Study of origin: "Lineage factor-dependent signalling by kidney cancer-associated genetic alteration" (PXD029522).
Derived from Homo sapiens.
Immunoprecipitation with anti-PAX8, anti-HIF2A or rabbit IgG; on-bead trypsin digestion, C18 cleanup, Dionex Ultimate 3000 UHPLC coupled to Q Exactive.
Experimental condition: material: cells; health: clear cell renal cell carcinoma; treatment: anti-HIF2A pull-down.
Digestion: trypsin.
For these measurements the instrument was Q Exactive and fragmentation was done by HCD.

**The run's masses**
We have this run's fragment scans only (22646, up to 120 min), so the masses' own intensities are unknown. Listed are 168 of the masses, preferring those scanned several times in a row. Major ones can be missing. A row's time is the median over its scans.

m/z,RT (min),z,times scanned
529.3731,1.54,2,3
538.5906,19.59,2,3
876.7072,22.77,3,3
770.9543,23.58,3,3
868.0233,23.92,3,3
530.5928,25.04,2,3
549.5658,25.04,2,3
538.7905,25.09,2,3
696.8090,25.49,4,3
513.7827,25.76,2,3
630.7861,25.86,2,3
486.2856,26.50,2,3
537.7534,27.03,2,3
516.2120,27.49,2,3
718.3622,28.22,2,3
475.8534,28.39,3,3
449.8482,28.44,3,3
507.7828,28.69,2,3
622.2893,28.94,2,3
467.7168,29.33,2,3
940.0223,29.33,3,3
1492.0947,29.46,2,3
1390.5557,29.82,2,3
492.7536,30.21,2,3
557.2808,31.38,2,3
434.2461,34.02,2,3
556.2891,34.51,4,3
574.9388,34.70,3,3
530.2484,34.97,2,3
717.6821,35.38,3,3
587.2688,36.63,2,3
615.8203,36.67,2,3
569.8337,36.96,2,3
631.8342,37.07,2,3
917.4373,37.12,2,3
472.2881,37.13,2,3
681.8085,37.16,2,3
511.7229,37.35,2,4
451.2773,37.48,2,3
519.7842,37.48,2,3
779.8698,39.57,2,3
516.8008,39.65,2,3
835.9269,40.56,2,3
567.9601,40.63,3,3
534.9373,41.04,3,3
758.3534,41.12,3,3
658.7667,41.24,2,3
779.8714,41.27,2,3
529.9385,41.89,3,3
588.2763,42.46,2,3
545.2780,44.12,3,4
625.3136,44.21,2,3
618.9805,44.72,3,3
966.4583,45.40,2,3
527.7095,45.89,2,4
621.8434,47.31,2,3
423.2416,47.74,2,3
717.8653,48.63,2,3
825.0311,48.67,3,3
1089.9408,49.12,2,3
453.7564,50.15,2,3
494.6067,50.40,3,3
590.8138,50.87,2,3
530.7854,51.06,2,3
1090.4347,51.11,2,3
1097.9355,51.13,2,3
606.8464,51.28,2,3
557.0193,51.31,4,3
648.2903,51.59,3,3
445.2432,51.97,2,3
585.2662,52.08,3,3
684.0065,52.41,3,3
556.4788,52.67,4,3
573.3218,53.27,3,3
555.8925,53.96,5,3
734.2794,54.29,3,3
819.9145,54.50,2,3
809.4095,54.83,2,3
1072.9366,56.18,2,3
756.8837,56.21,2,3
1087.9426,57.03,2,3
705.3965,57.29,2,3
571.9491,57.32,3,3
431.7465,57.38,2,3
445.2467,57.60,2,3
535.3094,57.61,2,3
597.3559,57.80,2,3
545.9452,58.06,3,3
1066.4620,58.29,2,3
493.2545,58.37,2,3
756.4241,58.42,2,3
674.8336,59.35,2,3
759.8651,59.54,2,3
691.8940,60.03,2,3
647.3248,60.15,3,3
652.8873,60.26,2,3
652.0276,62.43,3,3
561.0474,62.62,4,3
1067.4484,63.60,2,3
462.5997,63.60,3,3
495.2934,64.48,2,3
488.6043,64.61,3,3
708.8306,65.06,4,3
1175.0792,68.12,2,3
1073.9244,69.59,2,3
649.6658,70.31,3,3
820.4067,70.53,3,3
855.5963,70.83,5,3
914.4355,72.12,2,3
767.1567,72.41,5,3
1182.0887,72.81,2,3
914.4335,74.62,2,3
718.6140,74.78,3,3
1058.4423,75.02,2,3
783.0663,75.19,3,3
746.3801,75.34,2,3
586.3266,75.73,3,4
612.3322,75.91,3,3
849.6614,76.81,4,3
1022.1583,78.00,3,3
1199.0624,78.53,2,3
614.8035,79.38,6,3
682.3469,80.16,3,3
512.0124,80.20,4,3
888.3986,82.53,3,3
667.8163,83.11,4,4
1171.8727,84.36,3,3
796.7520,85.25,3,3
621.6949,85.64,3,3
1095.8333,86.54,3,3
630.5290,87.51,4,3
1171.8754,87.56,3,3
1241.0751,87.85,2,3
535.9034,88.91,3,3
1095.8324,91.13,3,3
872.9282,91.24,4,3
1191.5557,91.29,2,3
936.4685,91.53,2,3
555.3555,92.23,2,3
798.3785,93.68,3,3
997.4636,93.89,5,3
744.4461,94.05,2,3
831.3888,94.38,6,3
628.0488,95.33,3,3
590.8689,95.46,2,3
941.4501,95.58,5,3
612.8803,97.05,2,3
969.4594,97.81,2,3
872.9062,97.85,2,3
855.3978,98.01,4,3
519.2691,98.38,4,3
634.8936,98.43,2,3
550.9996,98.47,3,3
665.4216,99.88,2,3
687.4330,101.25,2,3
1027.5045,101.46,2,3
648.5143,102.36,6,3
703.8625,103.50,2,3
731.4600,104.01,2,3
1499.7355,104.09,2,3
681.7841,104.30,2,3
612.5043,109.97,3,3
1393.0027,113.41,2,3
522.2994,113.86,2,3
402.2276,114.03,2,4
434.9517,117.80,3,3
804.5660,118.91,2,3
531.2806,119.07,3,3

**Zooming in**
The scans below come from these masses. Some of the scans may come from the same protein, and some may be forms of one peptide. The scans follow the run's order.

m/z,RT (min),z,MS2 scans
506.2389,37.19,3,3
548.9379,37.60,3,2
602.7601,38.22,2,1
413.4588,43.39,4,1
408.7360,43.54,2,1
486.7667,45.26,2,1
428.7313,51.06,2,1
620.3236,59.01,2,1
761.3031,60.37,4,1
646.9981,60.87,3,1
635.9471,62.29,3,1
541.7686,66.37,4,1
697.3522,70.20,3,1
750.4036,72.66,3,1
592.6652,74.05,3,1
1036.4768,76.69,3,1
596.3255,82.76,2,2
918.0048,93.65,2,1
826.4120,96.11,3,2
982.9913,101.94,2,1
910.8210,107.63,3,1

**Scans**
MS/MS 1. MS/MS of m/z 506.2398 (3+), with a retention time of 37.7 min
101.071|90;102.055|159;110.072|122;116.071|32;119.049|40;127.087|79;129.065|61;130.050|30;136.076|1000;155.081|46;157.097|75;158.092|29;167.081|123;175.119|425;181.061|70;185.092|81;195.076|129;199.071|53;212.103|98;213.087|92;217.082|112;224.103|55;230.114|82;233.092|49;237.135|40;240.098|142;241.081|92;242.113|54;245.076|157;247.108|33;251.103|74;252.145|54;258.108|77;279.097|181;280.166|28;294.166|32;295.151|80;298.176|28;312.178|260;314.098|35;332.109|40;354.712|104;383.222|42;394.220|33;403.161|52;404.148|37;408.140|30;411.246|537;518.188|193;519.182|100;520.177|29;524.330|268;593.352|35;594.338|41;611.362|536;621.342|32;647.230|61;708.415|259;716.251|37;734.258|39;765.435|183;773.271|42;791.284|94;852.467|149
Plausible peptides:
1. QEYDESGPSIVHR 99%
Protein: Actin, cytoplasmic 2 (ACTG1, P63261) (or a close relative)
Annotated peaks: 101.071 -> a1 | 102.055 -> E immonium | 110.072 -> H immonium | 127.087 -> GP-CO internal | 136.076 -> Y immonium | 155.081 -> GP internal | 157.097 -> PS-CO internal | 158.092 -> y1-NH3 | 167.081 -> PS-H2O internal | 175.119 -> y1 | 185.092 -> PS internal | 199.071 -> ES-H2O internal | 217.082 -> ES internal | 224.103 -> SGP-H2O internal | 230.114 -> a2 | 237.135 -> VH internal | 240.098 -> b2-H2O | 241.081 -> b2-NH3 | 242.113 -> SGP internal | 245.076 -> DE internal | 251.103 -> YD-CO internal | 258.108 -> b2 | 279.097 -> YD internal | 280.166 -> PSI-H2O internal | 294.166 -> y2-H2O | 295.151 -> y2-NH3 | 298.176 -> PSI internal | 312.178 -> y2 | 314.098 -> DES-H2O internal | 332.109 -> DES internal | 354.712 -> y6^2 | 383.222 -> y7^2 | 394.220 -> y3-NH3 | 403.161 -> b3-H2O | 404.148 -> b3-NH3 | 408.140 -> EYD internal | 411.246 -> y3 | 518.188 -> b4-H2O | 524.330 -> y4 | 593.352 -> y5-H2O | 594.338 -> y5-NH3 | 611.362 -> y5 | 647.230 -> b5-H2O | 708.415 -> y6 | 734.258 -> b6-H2O | 765.435 -> y7 | 791.284 -> b7-H2O | 852.467 -> y8

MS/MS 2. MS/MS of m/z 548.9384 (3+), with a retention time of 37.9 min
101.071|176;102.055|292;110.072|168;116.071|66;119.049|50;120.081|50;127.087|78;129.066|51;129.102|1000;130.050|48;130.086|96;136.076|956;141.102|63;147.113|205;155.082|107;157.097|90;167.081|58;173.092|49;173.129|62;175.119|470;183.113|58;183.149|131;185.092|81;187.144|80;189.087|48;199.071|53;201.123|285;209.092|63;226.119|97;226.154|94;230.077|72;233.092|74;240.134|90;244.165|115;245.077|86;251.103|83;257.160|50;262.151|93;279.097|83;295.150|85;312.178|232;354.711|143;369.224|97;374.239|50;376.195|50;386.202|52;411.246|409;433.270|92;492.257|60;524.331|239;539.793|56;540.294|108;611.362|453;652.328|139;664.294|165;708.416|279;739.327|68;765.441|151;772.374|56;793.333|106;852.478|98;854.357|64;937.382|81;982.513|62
Against scan 1, the neutral mass is about 128.10 Da heavier. Recurring here: scan 1's y1, y2, y3, y4, y5, y6, y6^2 and y7. Shifted by that mass: scan 1's b2 to 386.202 (b3 here).
Plausible peptides:
1. KQEYDESGPSIVHR 99%
Protein: Actin, cytoplasmic 2 (ACTG1, P63261) (or a close relative)
Annotated peaks: 101.071 -> Q immonium | 102.055 -> E immonium | 110.072 -> H immonium | 127.087 -> GP-CO internal | 136.076 -> Y immonium | 155.082 -> GP internal | 173.129 -> SI-CO internal | 175.119 -> y1 | 183.113 -> SI-H2O internal | 185.092 -> b3-NH3^2 | 201.123 -> SI internal | 240.134 -> b2-NH3 | 245.077 -> DE internal | 251.103 -> YD-CO internal | 257.160 -> b2 | 279.097 -> YD internal | 295.150 -> y2-NH3 | 312.178 -> y2 | 354.711 -> y6^2 | 386.202 -> b3 | 411.246 -> y3 | 524.331 -> y4 | 611.362 -> y5 | 664.294 -> b5 | 708.416 -> y6 | 765.441 -> y7 | 793.333 -> b6 | 937.382 -> b8

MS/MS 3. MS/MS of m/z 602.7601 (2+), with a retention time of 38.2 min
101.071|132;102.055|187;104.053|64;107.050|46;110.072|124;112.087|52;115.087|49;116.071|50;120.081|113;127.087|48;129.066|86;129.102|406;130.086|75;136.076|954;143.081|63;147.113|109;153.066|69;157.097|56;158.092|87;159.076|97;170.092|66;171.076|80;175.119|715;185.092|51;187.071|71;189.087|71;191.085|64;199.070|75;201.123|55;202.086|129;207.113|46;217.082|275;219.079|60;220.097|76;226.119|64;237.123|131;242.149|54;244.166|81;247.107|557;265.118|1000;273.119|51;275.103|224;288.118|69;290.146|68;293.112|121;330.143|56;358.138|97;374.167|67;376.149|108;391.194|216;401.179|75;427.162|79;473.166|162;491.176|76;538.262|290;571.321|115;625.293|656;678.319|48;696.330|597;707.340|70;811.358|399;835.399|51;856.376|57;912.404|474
Plausible peptides:
1. EYTDASFTN(+0.98)R 99%
Protein: Ceruloplasmin (CP, P00450)
Annotated peaks: 102.055 -> a1 | 112.087 -> R-NH3 immonium | 120.081 -> F immonium | 136.076 -> Y immonium | 158.092 -> y1-NH3 | 159.076 -> AS internal | 175.119 -> y1 | 187.071 -> DA internal | 189.087 -> TD-CO internal | 199.070 -> TD-H2O internal | 217.082 -> TD internal | 265.118 -> a2 | 273.119 -> y2-NH3 | 275.103 -> b2-H2O | 288.118 -> TDA internal | 290.146 -> y2 | 293.112 -> b2 | 374.167 -> y3-NH3 | 376.149 -> b3-H2O | 391.194 -> y3 | 491.176 -> b4-H2O | 538.262 -> y4 | 625.293 -> y5 | 678.319 -> y6-H2O | 696.330 -> y6 | 811.358 -> y7 | 912.404 -> y8

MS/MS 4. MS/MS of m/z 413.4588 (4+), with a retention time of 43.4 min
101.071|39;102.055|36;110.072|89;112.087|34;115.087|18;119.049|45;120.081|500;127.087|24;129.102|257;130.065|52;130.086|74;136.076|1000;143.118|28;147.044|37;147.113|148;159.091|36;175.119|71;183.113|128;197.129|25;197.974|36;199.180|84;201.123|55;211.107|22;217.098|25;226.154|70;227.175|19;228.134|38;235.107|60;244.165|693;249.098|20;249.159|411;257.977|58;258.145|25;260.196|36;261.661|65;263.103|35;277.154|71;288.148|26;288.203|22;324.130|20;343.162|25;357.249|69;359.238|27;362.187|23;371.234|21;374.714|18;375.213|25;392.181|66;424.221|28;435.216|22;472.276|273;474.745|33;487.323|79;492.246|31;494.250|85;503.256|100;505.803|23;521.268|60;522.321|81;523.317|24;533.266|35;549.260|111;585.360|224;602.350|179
Plausible peptides:
1. RMFGGPGTASRPSSSR 99%
Protein: Vimentin (VIM, P08670)
Annotated peaks: 112.087 -> R-NH3 immonium | 120.081 -> F immonium | 175.119 -> y1 | 288.148 -> b2 | 343.162 -> b7-H2O^2 | 424.221 -> y8^2 | 435.216 -> b3 | 474.745 -> y9^2 | 494.250 -> y10-H2O^2 | 503.256 -> y10^2 | 521.268 -> a5 | 533.266 -> y5 | 549.260 -> b5

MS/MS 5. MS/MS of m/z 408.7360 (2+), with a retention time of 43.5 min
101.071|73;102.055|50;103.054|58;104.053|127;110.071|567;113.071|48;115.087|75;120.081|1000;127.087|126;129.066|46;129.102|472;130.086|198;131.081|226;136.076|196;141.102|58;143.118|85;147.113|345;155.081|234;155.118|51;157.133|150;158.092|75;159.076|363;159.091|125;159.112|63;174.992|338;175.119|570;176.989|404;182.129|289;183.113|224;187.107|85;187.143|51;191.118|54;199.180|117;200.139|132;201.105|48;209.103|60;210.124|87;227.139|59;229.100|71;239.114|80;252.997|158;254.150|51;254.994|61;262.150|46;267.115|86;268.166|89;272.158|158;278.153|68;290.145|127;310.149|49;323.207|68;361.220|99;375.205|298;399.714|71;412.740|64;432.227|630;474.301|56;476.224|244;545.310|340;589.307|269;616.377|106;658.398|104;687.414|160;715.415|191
Plausible peptides:
1. TGLIGPMK 99%
Protein: Ceruloplasmin (CP, P00450)
Annotated peaks: 104.053 -> M immonium | 129.102 -> y1-H2O | 130.086 -> y1-NH3 | 131.081 -> a2 | 147.113 -> y1 | 159.076 -> b2 | 254.150 -> b3-H2O | 268.166 -> IGP internal | 272.158 -> b3 | 278.153 -> y2 | 375.205 -> y3 | 432.227 -> y4 | 545.310 -> y5 | 658.398 -> y6 | 715.415 -> y7

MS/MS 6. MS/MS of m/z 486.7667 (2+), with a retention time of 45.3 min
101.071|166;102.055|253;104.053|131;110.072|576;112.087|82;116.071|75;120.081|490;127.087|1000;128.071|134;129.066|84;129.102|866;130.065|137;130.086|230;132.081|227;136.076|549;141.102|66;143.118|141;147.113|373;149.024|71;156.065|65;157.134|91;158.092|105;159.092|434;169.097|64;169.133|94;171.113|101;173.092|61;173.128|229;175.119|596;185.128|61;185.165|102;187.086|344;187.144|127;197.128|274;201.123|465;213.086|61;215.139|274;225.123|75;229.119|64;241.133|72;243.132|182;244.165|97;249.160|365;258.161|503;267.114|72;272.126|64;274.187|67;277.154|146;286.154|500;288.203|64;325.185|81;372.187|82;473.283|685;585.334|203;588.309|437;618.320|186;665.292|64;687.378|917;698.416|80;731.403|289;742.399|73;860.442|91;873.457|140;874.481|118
Plausible peptides:
1. VWVDGIQR 99%
Protein: Ras association domain-containing protein 7 (RASSF7, Q02833)
Annotated peaks: 101.071 -> Q immonium | 112.087 -> R-NH3 immonium | 158.092 -> y1-NH3 | 159.092 -> W immonium | 175.119 -> y1 | 258.161 -> a2 | 272.126 -> VDG internal | 286.154 -> b2 | 473.283 -> y4 | 588.309 -> y5 | 687.378 -> y6 | 873.457 -> y7

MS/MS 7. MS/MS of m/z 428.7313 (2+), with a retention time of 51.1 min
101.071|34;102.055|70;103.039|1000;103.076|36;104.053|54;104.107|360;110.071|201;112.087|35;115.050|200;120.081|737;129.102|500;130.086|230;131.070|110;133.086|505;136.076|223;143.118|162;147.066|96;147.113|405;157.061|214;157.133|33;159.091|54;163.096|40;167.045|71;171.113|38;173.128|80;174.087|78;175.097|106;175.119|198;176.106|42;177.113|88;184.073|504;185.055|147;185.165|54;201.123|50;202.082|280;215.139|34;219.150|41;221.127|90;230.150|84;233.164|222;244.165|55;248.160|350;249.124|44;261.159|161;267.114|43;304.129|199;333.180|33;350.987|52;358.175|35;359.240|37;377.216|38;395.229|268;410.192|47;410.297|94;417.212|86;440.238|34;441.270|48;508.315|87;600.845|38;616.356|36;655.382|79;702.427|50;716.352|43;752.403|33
Plausible peptides:
1. SNFLFTK 99%
Protein: Endothelial PAS domain-containing protein 1 (EPAS1, Q99814)
Annotated peaks: 120.081 -> F immonium | 129.102 -> y1-H2O | 130.086 -> y1-NH3 | 147.113 -> y1 | 174.087 -> a2 | 184.073 -> b2-H2O | 185.055 -> b2-NH3 | 202.082 -> b2 | 230.150 -> y2-H2O | 248.160 -> y2 | 377.216 -> y3-H2O | 395.229 -> y3 | 508.315 -> y4 | 655.382 -> y5 | 752.403 -> y6-NH3

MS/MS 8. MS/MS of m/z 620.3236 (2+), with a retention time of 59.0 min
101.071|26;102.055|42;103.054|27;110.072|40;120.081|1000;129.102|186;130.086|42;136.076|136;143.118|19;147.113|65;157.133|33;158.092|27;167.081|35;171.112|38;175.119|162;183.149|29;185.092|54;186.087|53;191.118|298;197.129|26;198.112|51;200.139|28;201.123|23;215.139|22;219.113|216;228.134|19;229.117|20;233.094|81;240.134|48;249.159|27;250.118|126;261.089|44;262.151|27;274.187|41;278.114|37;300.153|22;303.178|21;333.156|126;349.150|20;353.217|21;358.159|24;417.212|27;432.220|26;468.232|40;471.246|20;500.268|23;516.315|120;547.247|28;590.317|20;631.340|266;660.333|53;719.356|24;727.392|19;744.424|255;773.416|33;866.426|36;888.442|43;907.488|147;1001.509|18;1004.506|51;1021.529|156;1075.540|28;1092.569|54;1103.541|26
Plausible peptides:
1. FANYIDK(+114.03)VR 90%
Protein: Vimentin (VIM, P08670)
Annotated peaks: 120.081 -> F immonium | 136.076 -> Y immonium | 158.092 -> y1-NH3 | 175.119 -> y1 | 186.087 -> AN internal | 191.118 -> a2 | 201.123 -> ID-CO internal | 219.113 -> b2 | 229.117 -> ID internal | 250.118 -> NY-CO internal | 274.187 -> y2 | 278.114 -> NY internal | 333.156 -> b3 | 349.150 -> ANY internal | 358.159 -> DK(+114.03) internal | 471.246 -> IDK(+114.03) internal | 516.315 -> y3 | 631.340 -> y4 | 727.392 -> y5-NH3 | 744.424 -> y5 | 907.488 -> y6 | 1004.506 -> y7-NH3 | 1021.529 -> y7 | 1075.540 -> y8-NH3 | 1092.569 -> y8

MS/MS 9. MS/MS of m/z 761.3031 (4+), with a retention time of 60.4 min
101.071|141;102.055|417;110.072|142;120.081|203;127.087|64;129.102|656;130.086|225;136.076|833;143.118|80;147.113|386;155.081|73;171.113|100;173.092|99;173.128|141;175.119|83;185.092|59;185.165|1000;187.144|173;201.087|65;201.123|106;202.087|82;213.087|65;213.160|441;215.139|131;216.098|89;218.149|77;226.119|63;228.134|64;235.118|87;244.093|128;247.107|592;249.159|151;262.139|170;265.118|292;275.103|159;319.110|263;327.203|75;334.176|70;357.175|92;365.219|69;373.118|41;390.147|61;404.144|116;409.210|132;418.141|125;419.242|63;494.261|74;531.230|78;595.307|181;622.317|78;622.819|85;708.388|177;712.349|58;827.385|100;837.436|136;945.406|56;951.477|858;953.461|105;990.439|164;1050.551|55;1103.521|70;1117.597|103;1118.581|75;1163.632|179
Plausible peptides: no reliable match

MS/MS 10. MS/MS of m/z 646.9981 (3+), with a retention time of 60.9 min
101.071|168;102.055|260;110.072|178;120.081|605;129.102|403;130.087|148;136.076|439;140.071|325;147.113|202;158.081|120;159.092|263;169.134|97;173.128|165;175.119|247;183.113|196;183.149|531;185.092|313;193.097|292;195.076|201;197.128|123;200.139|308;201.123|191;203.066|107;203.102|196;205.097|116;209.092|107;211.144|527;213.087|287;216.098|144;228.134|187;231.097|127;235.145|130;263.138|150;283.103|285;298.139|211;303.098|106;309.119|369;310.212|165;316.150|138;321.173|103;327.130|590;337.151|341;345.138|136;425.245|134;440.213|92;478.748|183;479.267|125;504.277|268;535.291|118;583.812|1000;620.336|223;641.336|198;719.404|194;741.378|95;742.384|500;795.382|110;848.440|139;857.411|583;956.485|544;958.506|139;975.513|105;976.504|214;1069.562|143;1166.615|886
Plausible peptides:
1. ETNLDSLPLVDTHSK(+114.03)R 90%
Protein: Vimentin (VIM, P08670)
Annotated peaks: 102.055 -> a1 | 110.072 -> H immonium | 173.128 -> SL-CO internal | 175.119 -> y1 | 183.113 -> SL-H2O internal | 183.149 -> LP-CO internal | 200.139 -> NL-CO internal | 201.123 -> SL internal | 203.066 -> DS internal | 203.102 -> a2 | 211.144 -> LP internal | 213.087 -> b2-H2O | 216.098 -> TN internal | 228.134 -> NL internal | 231.097 -> b2 | 298.139 -> LDS-H2O internal | 310.212 -> PLV internal | 316.150 -> LDS internal | 321.173 -> y4^2 | 327.130 -> b3-H2O | 345.138 -> b3 | 440.213 -> b4-H2O | 478.748 -> y7^2 | 504.277 -> y3 | 535.291 -> y8^2 | 583.812 -> y9^2 | 641.336 -> y4 | 741.378 -> y12^2 | 742.384 -> y5 | 857.411 -> y6 | 956.485 -> y7 | 1069.562 -> y8 | 1166.615 -> y9

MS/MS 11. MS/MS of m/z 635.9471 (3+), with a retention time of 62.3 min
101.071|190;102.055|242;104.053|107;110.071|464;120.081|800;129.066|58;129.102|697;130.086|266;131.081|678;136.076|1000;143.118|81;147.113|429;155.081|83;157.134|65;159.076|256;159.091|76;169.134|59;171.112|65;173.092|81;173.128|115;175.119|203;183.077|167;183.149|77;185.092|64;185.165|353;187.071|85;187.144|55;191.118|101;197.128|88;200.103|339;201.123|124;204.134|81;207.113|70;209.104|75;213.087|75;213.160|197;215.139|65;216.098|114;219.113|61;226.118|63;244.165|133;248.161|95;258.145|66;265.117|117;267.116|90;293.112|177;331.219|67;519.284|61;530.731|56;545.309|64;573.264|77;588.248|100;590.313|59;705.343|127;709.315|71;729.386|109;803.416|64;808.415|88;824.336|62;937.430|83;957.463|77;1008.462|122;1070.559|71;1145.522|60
Plausible peptides:
1. SAYEFYHALDSENMTK 99%
Protein: Endothelial PAS domain-containing protein 1 (EPAS1, Q99814)
Annotated peaks: 102.055 -> E immonium | 104.053 -> M immonium | 110.071 -> H immonium | 120.081 -> F immonium | 129.102 -> y1-H2O | 130.086 -> y1-NH3 | 131.081 -> a2 | 136.076 -> Y immonium | 147.113 -> y1 | 159.076 -> b2 | 209.104 -> HA internal | 248.161 -> y2 | 265.117 -> YE-CO internal | 293.112 -> YE internal | 573.264 -> y10^2 | 709.315 -> y6 | 824.336 -> y7 | 937.430 -> y8 | 1008.462 -> y9 | 1145.522 -> y10

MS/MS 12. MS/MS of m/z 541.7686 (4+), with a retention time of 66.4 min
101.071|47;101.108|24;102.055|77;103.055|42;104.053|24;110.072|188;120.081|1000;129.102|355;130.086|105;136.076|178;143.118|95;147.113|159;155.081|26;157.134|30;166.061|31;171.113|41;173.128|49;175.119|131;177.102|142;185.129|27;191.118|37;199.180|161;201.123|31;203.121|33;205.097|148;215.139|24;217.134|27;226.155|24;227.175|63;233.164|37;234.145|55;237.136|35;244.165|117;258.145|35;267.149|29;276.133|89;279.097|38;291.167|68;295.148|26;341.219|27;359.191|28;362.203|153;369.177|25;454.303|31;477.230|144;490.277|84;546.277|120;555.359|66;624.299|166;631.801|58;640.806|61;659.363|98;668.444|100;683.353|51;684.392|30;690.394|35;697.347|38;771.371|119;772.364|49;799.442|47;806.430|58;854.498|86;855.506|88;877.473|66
Plausible peptides:
1. KTEPEHRPMSSIFFDAGSK 99%
Protein: Endothelial PAS domain-containing protein 1 (EPAS1, Q99814)
Annotated peaks: 101.108 -> a1 | 102.055 -> E immonium | 104.053 -> M immonium | 110.072 -> H immonium | 120.081 -> F immonium | 129.102 -> y1-H2O | 130.086 -> y1-NH3 | 147.113 -> y1 | 173.128 -> SI-CO internal | 201.123 -> SI internal | 234.145 -> y2 | 291.167 -> y3 | 359.191 -> b3 | 362.203 -> y4 | 477.230 -> y5 | 624.299 -> y6 | 631.801 -> b11-H2O^2 | 640.806 -> b11^2 | 697.347 -> b12^2 | 771.371 -> y7

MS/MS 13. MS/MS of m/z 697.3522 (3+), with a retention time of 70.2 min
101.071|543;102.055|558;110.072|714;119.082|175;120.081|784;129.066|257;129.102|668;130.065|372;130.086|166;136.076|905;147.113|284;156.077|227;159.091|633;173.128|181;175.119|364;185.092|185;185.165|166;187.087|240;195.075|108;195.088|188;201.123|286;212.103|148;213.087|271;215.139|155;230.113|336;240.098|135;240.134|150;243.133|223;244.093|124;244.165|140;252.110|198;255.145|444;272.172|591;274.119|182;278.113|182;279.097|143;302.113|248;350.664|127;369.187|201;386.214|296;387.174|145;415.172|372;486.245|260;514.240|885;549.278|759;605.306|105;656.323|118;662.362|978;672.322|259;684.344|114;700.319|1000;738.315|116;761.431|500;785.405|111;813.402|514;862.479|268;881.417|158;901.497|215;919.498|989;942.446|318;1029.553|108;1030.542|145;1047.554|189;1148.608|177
Plausible peptides:
1. HGGYVWLETQGTVIYNPR 99%
Protein: Endothelial PAS domain-containing protein 1 (EPAS1, Q99814)
Annotated peaks: 101.071 -> Q immonium | 102.055 -> E immonium | 110.072 -> H immonium | 136.076 -> Y immonium | 159.091 -> W immonium | 173.128 -> TV-CO internal | 175.119 -> y1 | 195.088 -> b2 | 201.123 -> TV internal | 212.103 -> NP internal | 215.139 -> LE-CO internal | 230.113 -> TQ internal | 243.133 -> LE internal | 252.110 -> b3 | 255.145 -> y2-NH3 | 272.172 -> y2 | 278.113 -> YN internal | 350.664 -> b6^2 | 369.187 -> y3-NH3 | 386.214 -> y3 | 387.174 -> a4 | 415.172 -> b4 | 486.245 -> a5 | 514.240 -> b5 | 549.278 -> y4 | 662.362 -> y5 | 672.322 -> a6 | 700.319 -> b6 | 761.431 -> y6 | 785.405 -> a7 | 813.402 -> b7 | 862.479 -> y7 | 901.497 -> y8-H2O | 919.498 -> y8 | 942.446 -> b8 | 1029.553 -> y9-H2O | 1047.554 -> y9 | 1148.608 -> y10

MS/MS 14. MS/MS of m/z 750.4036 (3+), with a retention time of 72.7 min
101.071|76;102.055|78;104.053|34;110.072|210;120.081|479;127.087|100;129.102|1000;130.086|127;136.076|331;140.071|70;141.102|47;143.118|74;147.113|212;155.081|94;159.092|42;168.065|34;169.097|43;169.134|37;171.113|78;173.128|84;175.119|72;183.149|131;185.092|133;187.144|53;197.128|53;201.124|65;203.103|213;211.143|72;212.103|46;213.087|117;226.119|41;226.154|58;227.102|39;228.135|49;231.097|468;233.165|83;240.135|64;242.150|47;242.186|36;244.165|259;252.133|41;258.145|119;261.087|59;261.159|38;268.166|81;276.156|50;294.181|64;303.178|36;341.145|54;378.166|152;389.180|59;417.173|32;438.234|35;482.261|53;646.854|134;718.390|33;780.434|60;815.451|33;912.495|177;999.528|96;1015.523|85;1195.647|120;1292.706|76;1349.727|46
Plausible peptides:
1. TEFLGAAPLGPPVSPPHVSTFK 99%
Protein: Endothelial PAS domain-containing protein 1 (EPAS1, Q99814)
Annotated peaks: 102.055 -> E immonium | 110.072 -> H immonium | 120.081 -> F immonium | 127.087 -> GP-CO internal | 129.102 -> y1-H2O | 130.086 -> y1-NH3 | 141.102 -> AP-CO internal | 143.118 -> LG-CO internal | 147.113 -> y1 | 155.081 -> GP internal | 169.097 -> AP internal | 169.134 -> PV-CO internal | 171.113 -> LG internal | 183.149 -> PL-CO internal | 185.092 -> SP internal | 197.128 -> PV internal | 203.103 -> a2 | 211.143 -> PL internal | 213.087 -> b2-H2O | 231.097 -> b2 | 233.165 -> FL-CO internal | 240.135 -> AAP internal | 242.150 -> LGA internal | 252.133 -> GPP internal | 261.159 -> FL internal | 268.166 -> PLG internal | 294.181 -> y2 | 378.166 -> b3 | 482.261 -> y4 | 646.854 -> y12^2 | 718.390 -> y6 | 780.434 -> y15^2 | 912.495 -> y8 | 999.528 -> y9 | 1195.647 -> y11 | 1292.706 -> y12 | 1349.727 -> y13

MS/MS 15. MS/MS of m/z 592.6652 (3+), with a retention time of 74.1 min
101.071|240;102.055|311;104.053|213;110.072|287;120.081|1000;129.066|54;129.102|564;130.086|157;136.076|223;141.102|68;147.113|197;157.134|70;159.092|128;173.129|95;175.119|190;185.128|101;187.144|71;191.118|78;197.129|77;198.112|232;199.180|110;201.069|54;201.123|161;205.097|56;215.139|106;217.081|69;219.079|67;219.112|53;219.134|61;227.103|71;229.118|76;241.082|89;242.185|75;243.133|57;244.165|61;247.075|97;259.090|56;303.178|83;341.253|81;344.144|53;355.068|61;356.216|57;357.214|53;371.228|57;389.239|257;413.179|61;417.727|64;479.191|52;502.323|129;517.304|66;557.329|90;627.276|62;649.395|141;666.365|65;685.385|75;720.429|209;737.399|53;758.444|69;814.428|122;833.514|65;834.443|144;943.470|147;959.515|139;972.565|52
Plausible peptides:
1. KVESLQEEIAFLK(+114.03)K 90%
Protein: Vimentin (VIM, P08670)
Annotated peaks: 101.071 -> Q immonium | 102.055 -> E immonium | 120.081 -> F immonium | 129.102 -> y1-H2O | 130.086 -> y1-NH3 | 147.113 -> y1 | 357.214 -> b3 | 371.228 -> y2-H2O | 389.239 -> y2 | 502.323 -> y3 | 557.329 -> b5 | 649.395 -> y4 | 685.385 -> b6 | 720.429 -> y5 | 814.428 -> b7 | 833.514 -> y6 | 943.470 -> b8

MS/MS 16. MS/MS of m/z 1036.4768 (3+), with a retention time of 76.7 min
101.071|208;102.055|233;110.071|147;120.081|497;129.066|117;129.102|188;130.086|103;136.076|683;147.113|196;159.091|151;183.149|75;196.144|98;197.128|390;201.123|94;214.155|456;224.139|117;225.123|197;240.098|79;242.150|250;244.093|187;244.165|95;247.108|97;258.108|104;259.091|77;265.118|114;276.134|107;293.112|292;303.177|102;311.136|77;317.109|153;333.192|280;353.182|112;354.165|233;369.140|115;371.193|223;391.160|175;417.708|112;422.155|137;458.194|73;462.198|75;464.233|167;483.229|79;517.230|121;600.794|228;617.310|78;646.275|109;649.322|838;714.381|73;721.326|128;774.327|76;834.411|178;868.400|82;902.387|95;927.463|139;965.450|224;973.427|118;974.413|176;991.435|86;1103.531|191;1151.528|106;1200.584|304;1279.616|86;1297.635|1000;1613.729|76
Plausible peptides:
1. QLEYEEQAFQDLSGGDPPGGSTSHLMWK 90%
Protein: Endothelial PAS domain-containing protein 1 (EPAS1, Q99814)
Annotated peaks: 101.071 -> a1 | 102.055 -> E immonium | 110.071 -> H immonium | 120.081 -> F immonium | 129.102 -> y1-H2O | 130.086 -> y1-NH3 | 136.076 -> Y immonium | 147.113 -> y1 | 159.091 -> W immonium | 201.123 -> LS internal | 214.155 -> a2 | 224.139 -> b2-H2O | 225.123 -> b2-NH3 | 240.098 -> EQ-H2O internal | 242.150 -> b2 | 244.093 -> QD internal | 258.108 -> EQ internal | 259.091 -> EE internal | 265.118 -> EY-CO internal | 276.134 -> FQ internal | 293.112 -> EY internal | 317.109 -> SGGD internal | 333.192 -> y2 | 353.182 -> b3-H2O | 354.165 -> b3-NH3 | 371.193 -> b3 | 391.160 -> FQD internal | 422.155 -> EYE internal | 462.198 -> AFQD internal | 464.233 -> y3 | 517.230 -> b4-NH3 | 600.794 -> y11^2 | 646.275 -> b5-NH3 | 649.322 -> y12^2 | 714.381 -> y5 | 774.327 -> b6-H2O | 902.387 -> b7-H2O | 973.427 -> b8-H2O | 974.413 -> b8-NH3 | 991.435 -> b8 | 1103.531 -> y10 | 1200.584 -> y11 | 1279.616 -> y12-H2O | 1297.635 -> y12 | 1613.729 -> y16

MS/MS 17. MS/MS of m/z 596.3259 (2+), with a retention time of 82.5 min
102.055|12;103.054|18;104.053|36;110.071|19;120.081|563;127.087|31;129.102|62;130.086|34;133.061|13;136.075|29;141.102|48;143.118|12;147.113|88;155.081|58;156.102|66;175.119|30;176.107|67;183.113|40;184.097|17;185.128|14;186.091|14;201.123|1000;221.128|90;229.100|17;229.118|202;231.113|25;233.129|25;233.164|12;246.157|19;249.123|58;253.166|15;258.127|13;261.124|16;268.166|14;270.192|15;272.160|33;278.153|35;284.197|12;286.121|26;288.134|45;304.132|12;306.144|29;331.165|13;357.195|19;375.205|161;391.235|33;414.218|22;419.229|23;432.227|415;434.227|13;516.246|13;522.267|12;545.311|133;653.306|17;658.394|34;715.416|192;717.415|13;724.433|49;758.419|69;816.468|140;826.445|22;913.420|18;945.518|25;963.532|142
Relative to scan 5, this peptide measures about 375.18 Da heavier. Recurring here: that scan's y1, y2, y3, y4, y5, y6 and y7.
Plausible peptides:
1. DIFTGLIGPMK 99%
Protein: Ceruloplasmin (CP, P00450)
Annotated peaks: 104.053 -> M immonium | 120.081 -> F immonium | 127.087 -> GP-CO internal | 129.102 -> y1-H2O | 130.086 -> y1-NH3 | 147.113 -> y1 | 155.081 -> GP internal | 201.123 -> a2 | 221.128 -> FT-CO internal | 229.100 -> PM internal | 229.118 -> b2 | 231.113 -> FT-H2O internal | 249.123 -> FT internal | 261.124 -> y2-NH3 | 268.166 -> IGP internal | 272.160 -> TGL internal | 278.153 -> y2 | 284.197 -> GLI internal | 286.121 -> GPM internal | 288.134 -> FTG-H2O internal | 306.144 -> FTG internal | 357.195 -> y3-H2O | 375.205 -> y3 | 414.218 -> y4-H2O | 419.229 -> IFTG internal | 432.227 -> y4 | 516.246 -> b5-H2O | 545.311 -> y5 | 658.394 -> y6 | 715.416 -> y7 | 816.468 -> y8 | 945.518 -> y9-H2O | 963.532 -> y9

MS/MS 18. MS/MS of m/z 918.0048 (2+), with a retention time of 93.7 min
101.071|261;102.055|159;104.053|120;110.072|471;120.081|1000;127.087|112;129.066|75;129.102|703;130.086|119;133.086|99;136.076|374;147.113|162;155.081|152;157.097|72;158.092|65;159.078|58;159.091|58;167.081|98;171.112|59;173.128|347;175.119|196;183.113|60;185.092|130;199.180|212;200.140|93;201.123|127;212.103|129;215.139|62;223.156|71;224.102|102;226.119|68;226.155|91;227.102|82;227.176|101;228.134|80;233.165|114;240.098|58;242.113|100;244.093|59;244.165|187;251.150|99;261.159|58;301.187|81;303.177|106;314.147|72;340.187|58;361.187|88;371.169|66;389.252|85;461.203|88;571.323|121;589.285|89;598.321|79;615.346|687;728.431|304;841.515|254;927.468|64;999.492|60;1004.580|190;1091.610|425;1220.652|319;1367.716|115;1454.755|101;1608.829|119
Plausible peptides:
1. LLGPSFESYLLPELTR 99%
Protein: Endothelial PAS domain-containing protein 1 (EPAS1, Q99814)
Annotated peaks: 102.055 -> E immonium | 120.081 -> F immonium | 127.087 -> GP-CO internal | 136.076 -> Y immonium | 155.081 -> GP internal | 157.097 -> PS-CO internal | 158.092 -> y1-NH3 | 167.081 -> PS-H2O internal | 171.112 -> LG internal | 175.119 -> y1 | 185.092 -> PS internal | 199.180 -> a2 | 215.139 -> LT internal | 224.102 -> GPS-H2O internal | 227.102 -> PE internal | 227.176 -> b2 | 242.113 -> GPS internal | 340.187 -> LPE internal | 389.252 -> y3 | 461.203 -> PSFE internal | 598.321 -> y5-NH3 | 615.346 -> b6 | 728.431 -> y6 | 841.515 -> y7 | 1004.580 -> y8 | 1091.610 -> y9 | 1220.652 -> b11 | 1367.716 -> y11 | 1454.755 -> y12 | 1608.829 -> y14

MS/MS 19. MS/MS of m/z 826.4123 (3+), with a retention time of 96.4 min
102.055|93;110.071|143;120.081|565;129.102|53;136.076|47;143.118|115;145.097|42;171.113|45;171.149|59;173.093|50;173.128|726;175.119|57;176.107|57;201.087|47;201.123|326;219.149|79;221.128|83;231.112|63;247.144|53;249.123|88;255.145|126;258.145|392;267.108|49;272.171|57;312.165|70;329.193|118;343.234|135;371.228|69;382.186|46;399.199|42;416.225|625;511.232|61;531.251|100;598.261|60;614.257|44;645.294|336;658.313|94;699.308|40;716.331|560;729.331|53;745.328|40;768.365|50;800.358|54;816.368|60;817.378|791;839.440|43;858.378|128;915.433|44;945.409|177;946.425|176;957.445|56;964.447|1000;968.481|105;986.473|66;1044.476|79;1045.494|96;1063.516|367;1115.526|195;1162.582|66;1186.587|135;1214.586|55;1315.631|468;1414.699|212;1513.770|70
Plausible peptides:
1. SLGISPFHEFAEVVFTANDSGPR 99%
Protein: Transthyretin (TTR, O46375, Bos taurus), a common contaminant
Annotated peaks: 102.055 -> E immonium | 110.071 -> H immonium | 120.081 -> F immonium | 143.118 -> LG-CO internal | 145.097 -> TA-CO internal | 171.113 -> LG internal | 173.093 -> TA internal | 173.128 -> a2 | 175.119 -> y1 | 201.087 -> AE internal | 201.123 -> b2 | 219.149 -> VF-CO internal | 221.128 -> FT-CO internal | 231.112 -> FT-H2O internal | 247.144 -> VF internal | 249.123 -> FT internal | 255.145 -> y2-NH3 | 258.145 -> b3 | 267.108 -> HE internal | 272.171 -> y2 | 312.165 -> y3-NH3 | 329.193 -> y3 | 343.234 -> a4 | 371.228 -> b4 | 382.186 -> PFH internal | 399.199 -> y4-NH3 | 416.225 -> y4 | 511.232 -> PFHE internal | 531.251 -> y5 | 645.294 -> y6 | 658.313 -> b12^2 | 699.308 -> y7-NH3 | 716.331 -> y7 | 729.331 -> PFHEFA internal | 800.358 -> y8-NH3 | 817.378 -> y8 | 839.440 -> b8 | 964.447 -> y9 | 968.481 -> b9 | 1063.516 -> y10 | 1162.582 -> y11 | 1186.587 -> b11 | 1315.631 -> b12 | 1414.699 -> b13 | 1513.770 -> b14

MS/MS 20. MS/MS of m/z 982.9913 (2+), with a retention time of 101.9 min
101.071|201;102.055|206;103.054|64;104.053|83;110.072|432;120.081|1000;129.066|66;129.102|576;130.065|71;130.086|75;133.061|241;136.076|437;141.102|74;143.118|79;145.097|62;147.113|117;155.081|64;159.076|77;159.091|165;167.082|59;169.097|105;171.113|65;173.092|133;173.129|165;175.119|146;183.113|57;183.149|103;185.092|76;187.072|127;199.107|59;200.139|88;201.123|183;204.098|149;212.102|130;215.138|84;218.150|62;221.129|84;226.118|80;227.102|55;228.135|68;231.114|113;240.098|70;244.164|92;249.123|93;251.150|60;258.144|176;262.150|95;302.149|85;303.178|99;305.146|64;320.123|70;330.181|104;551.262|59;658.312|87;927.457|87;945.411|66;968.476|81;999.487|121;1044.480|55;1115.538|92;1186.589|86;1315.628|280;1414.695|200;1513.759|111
Compared with scan 19, the neutral mass is about 512.25 Da lighter. The peaks in common include that scan's b2, b3, b9, b11, b12, b12^2, b13 and b14.
Plausible peptides:
1. SLGISPFHEFAEVVFTAN 99%
Protein: Transthyretin (TTR, O46375, Bos taurus), a common contaminant
Annotated peaks: 102.055 -> E immonium | 110.072 -> H immonium | 120.081 -> F immonium | 133.061 -> y1 | 143.118 -> LG-CO internal | 145.097 -> TA-CO internal | 155.081 -> TA-H2O internal | 167.082 -> SP-H2O internal | 171.113 -> LG internal | 173.092 -> TA internal | 173.129 -> a2 | 183.113 -> b2-H2O | 185.092 -> SP internal | 187.072 -> y2-NH3 | 201.123 -> b2 | 204.098 -> y2 | 221.129 -> FT-CO internal | 231.114 -> FT-H2O internal | 249.123 -> FT internal | 258.144 -> b3 | 305.146 -> y3 | 658.312 -> b12^2 | 968.476 -> b9 | 1115.538 -> b10 | 1186.589 -> b11 | 1315.628 -> b12 | 1414.695 -> b13 | 1513.759 -> b14

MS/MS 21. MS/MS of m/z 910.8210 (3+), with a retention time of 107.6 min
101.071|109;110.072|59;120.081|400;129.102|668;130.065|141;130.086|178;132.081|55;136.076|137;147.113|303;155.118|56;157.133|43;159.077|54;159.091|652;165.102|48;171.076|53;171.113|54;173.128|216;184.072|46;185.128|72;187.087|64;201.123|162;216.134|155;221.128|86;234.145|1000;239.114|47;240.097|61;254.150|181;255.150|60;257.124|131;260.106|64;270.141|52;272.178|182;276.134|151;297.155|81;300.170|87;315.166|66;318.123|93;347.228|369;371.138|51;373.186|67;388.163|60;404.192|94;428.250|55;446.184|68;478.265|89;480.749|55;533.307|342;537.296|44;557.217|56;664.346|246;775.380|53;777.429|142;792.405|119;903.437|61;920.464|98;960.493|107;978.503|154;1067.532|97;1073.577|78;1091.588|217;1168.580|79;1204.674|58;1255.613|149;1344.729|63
Plausible peptides:
1. KYSVWIGGSILASLSTFQQMWISK 99%
Protein: Actin, cytoplasmic 2 (ACTG1, P63261) (or a close relative)
Annotated peaks: 101.071 -> Q immonium | 120.081 -> F immonium | 129.102 -> y1-H2O | 130.086 -> y1-NH3 | 136.076 -> Y immonium | 147.113 -> y1 | 157.133 -> LA-CO internal | 159.077 -> AS internal | 159.091 -> W immonium | 171.113 -> IG internal | 173.128 -> SI-CO internal | 185.128 -> LA internal | 201.123 -> SI internal | 216.134 -> y2-H2O | 234.145 -> y2 | 257.124 -> QQ internal | 260.106 -> QM internal | 272.178 -> WI-CO internal | 276.134 -> FQ internal | 300.170 -> WI internal | 315.166 -> IGGS internal | 347.228 -> y3 | 373.186 -> SVW internal | 388.163 -> QQM internal | 404.192 -> FQQ internal | 446.184 -> QMW internal | 478.265 -> b4 | 480.749 -> b9-H2O^2 | 533.307 -> y4 | 537.296 -> b10-H2O^2 | 664.346 -> b5 | 775.380 -> y6-NH3 | 777.429 -> b6 | 792.405 -> y6 | 903.437 -> y7-NH3 | 920.464 -> y7 | 960.493 -> b9-H2O | 978.503 -> b9 | 1067.532 -> y8 | 1073.577 -> b10-H2O | 1091.588 -> b10 | 1168.580 -> y9 | 1204.674 -> b11 | 1255.613 -> y10 | 1344.729 -> b13-H2O

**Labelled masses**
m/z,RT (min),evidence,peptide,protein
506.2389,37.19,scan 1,QEYDESGPSIVHR,ACTG1 (or a close relative)
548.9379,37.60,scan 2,KQEYDESGPSIVHR,ACTG1 (or a close relative)
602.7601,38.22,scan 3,EYTDASFTN(+0.98)R,CP
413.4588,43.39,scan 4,RMFGGPGTASRPSSSR,VIM
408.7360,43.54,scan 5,TGLIGPMK,CP
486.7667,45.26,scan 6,VWVDGIQR,RASSF7
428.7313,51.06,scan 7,SNFLFTK,EPAS1
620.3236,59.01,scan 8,FANYIDK(+114.03)VR,VIM
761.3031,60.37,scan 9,unknown,-
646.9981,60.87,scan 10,ETNLDSLPLVDTHSK(+114.03)R,VIM
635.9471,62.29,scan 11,SAYEFYHALDSENMTK,EPAS1
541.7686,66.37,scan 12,KTEPEHRPMSSIFFDAGSK,EPAS1
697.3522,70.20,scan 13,HGGYVWLETQGTVIYNPR,EPAS1
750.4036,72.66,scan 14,TEFLGAAPLGPPVSPPHVSTFK,EPAS1
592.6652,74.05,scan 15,KVESLQEEIAFLK(+114.03)K,VIM
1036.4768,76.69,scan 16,QLEYEEQAFQDLSGGDPPGGSTSHLMWK,EPAS1
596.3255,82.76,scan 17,DIFTGLIGPMK,CP
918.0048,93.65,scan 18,LLGPSFESYLLPELTR,EPAS1
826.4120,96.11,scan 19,SLGISPFHEFAEVVFTANDSGPR,"TTR of Bos taurus, a contaminant"
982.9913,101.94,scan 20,SLGISPFHEFAEVVFTAN,"TTR of Bos taurus, a contaminant"
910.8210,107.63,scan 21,KYSVWIGGSILASLSTFQQMWISK,ACTG1 (or a close relative)

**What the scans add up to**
- Scans 1, 2 and 21: 3 peptides of Actin, cytoplasmic 2 (ACTG1, P63261). These scans cover residues 336-372 of its 375 residues. Each could also come from a close relative.
- Scans 3, 5 and 17: 3 peptides of Ceruloplasmin (CP, P00450). These scans cover residues 427-436 and 548-558 of its 1065 residues.
- Scans 4, 8, 10 and 15: 4 peptides of Vimentin (VIM, P08670). These scans cover residues 13-28, 114-122, 223-236 and 425-440 of its 466 residues.
- Scans 7, 11, 12, 13, 14, 16 and 18: 7 peptides of Endothelial PAS domain-containing protein 1 (EPAS1, Q99814). These scans cover residues 276-291, 313-330, 386-392, 596-614, 659-680, 711-738 and 826-841 of its 870 residues.
- Scans 19 and 20: 2 peptides of Transthyretin (TTR, O46375, Bos taurus), a common contaminant. These scans cover residues 101-123 of its 147 residues.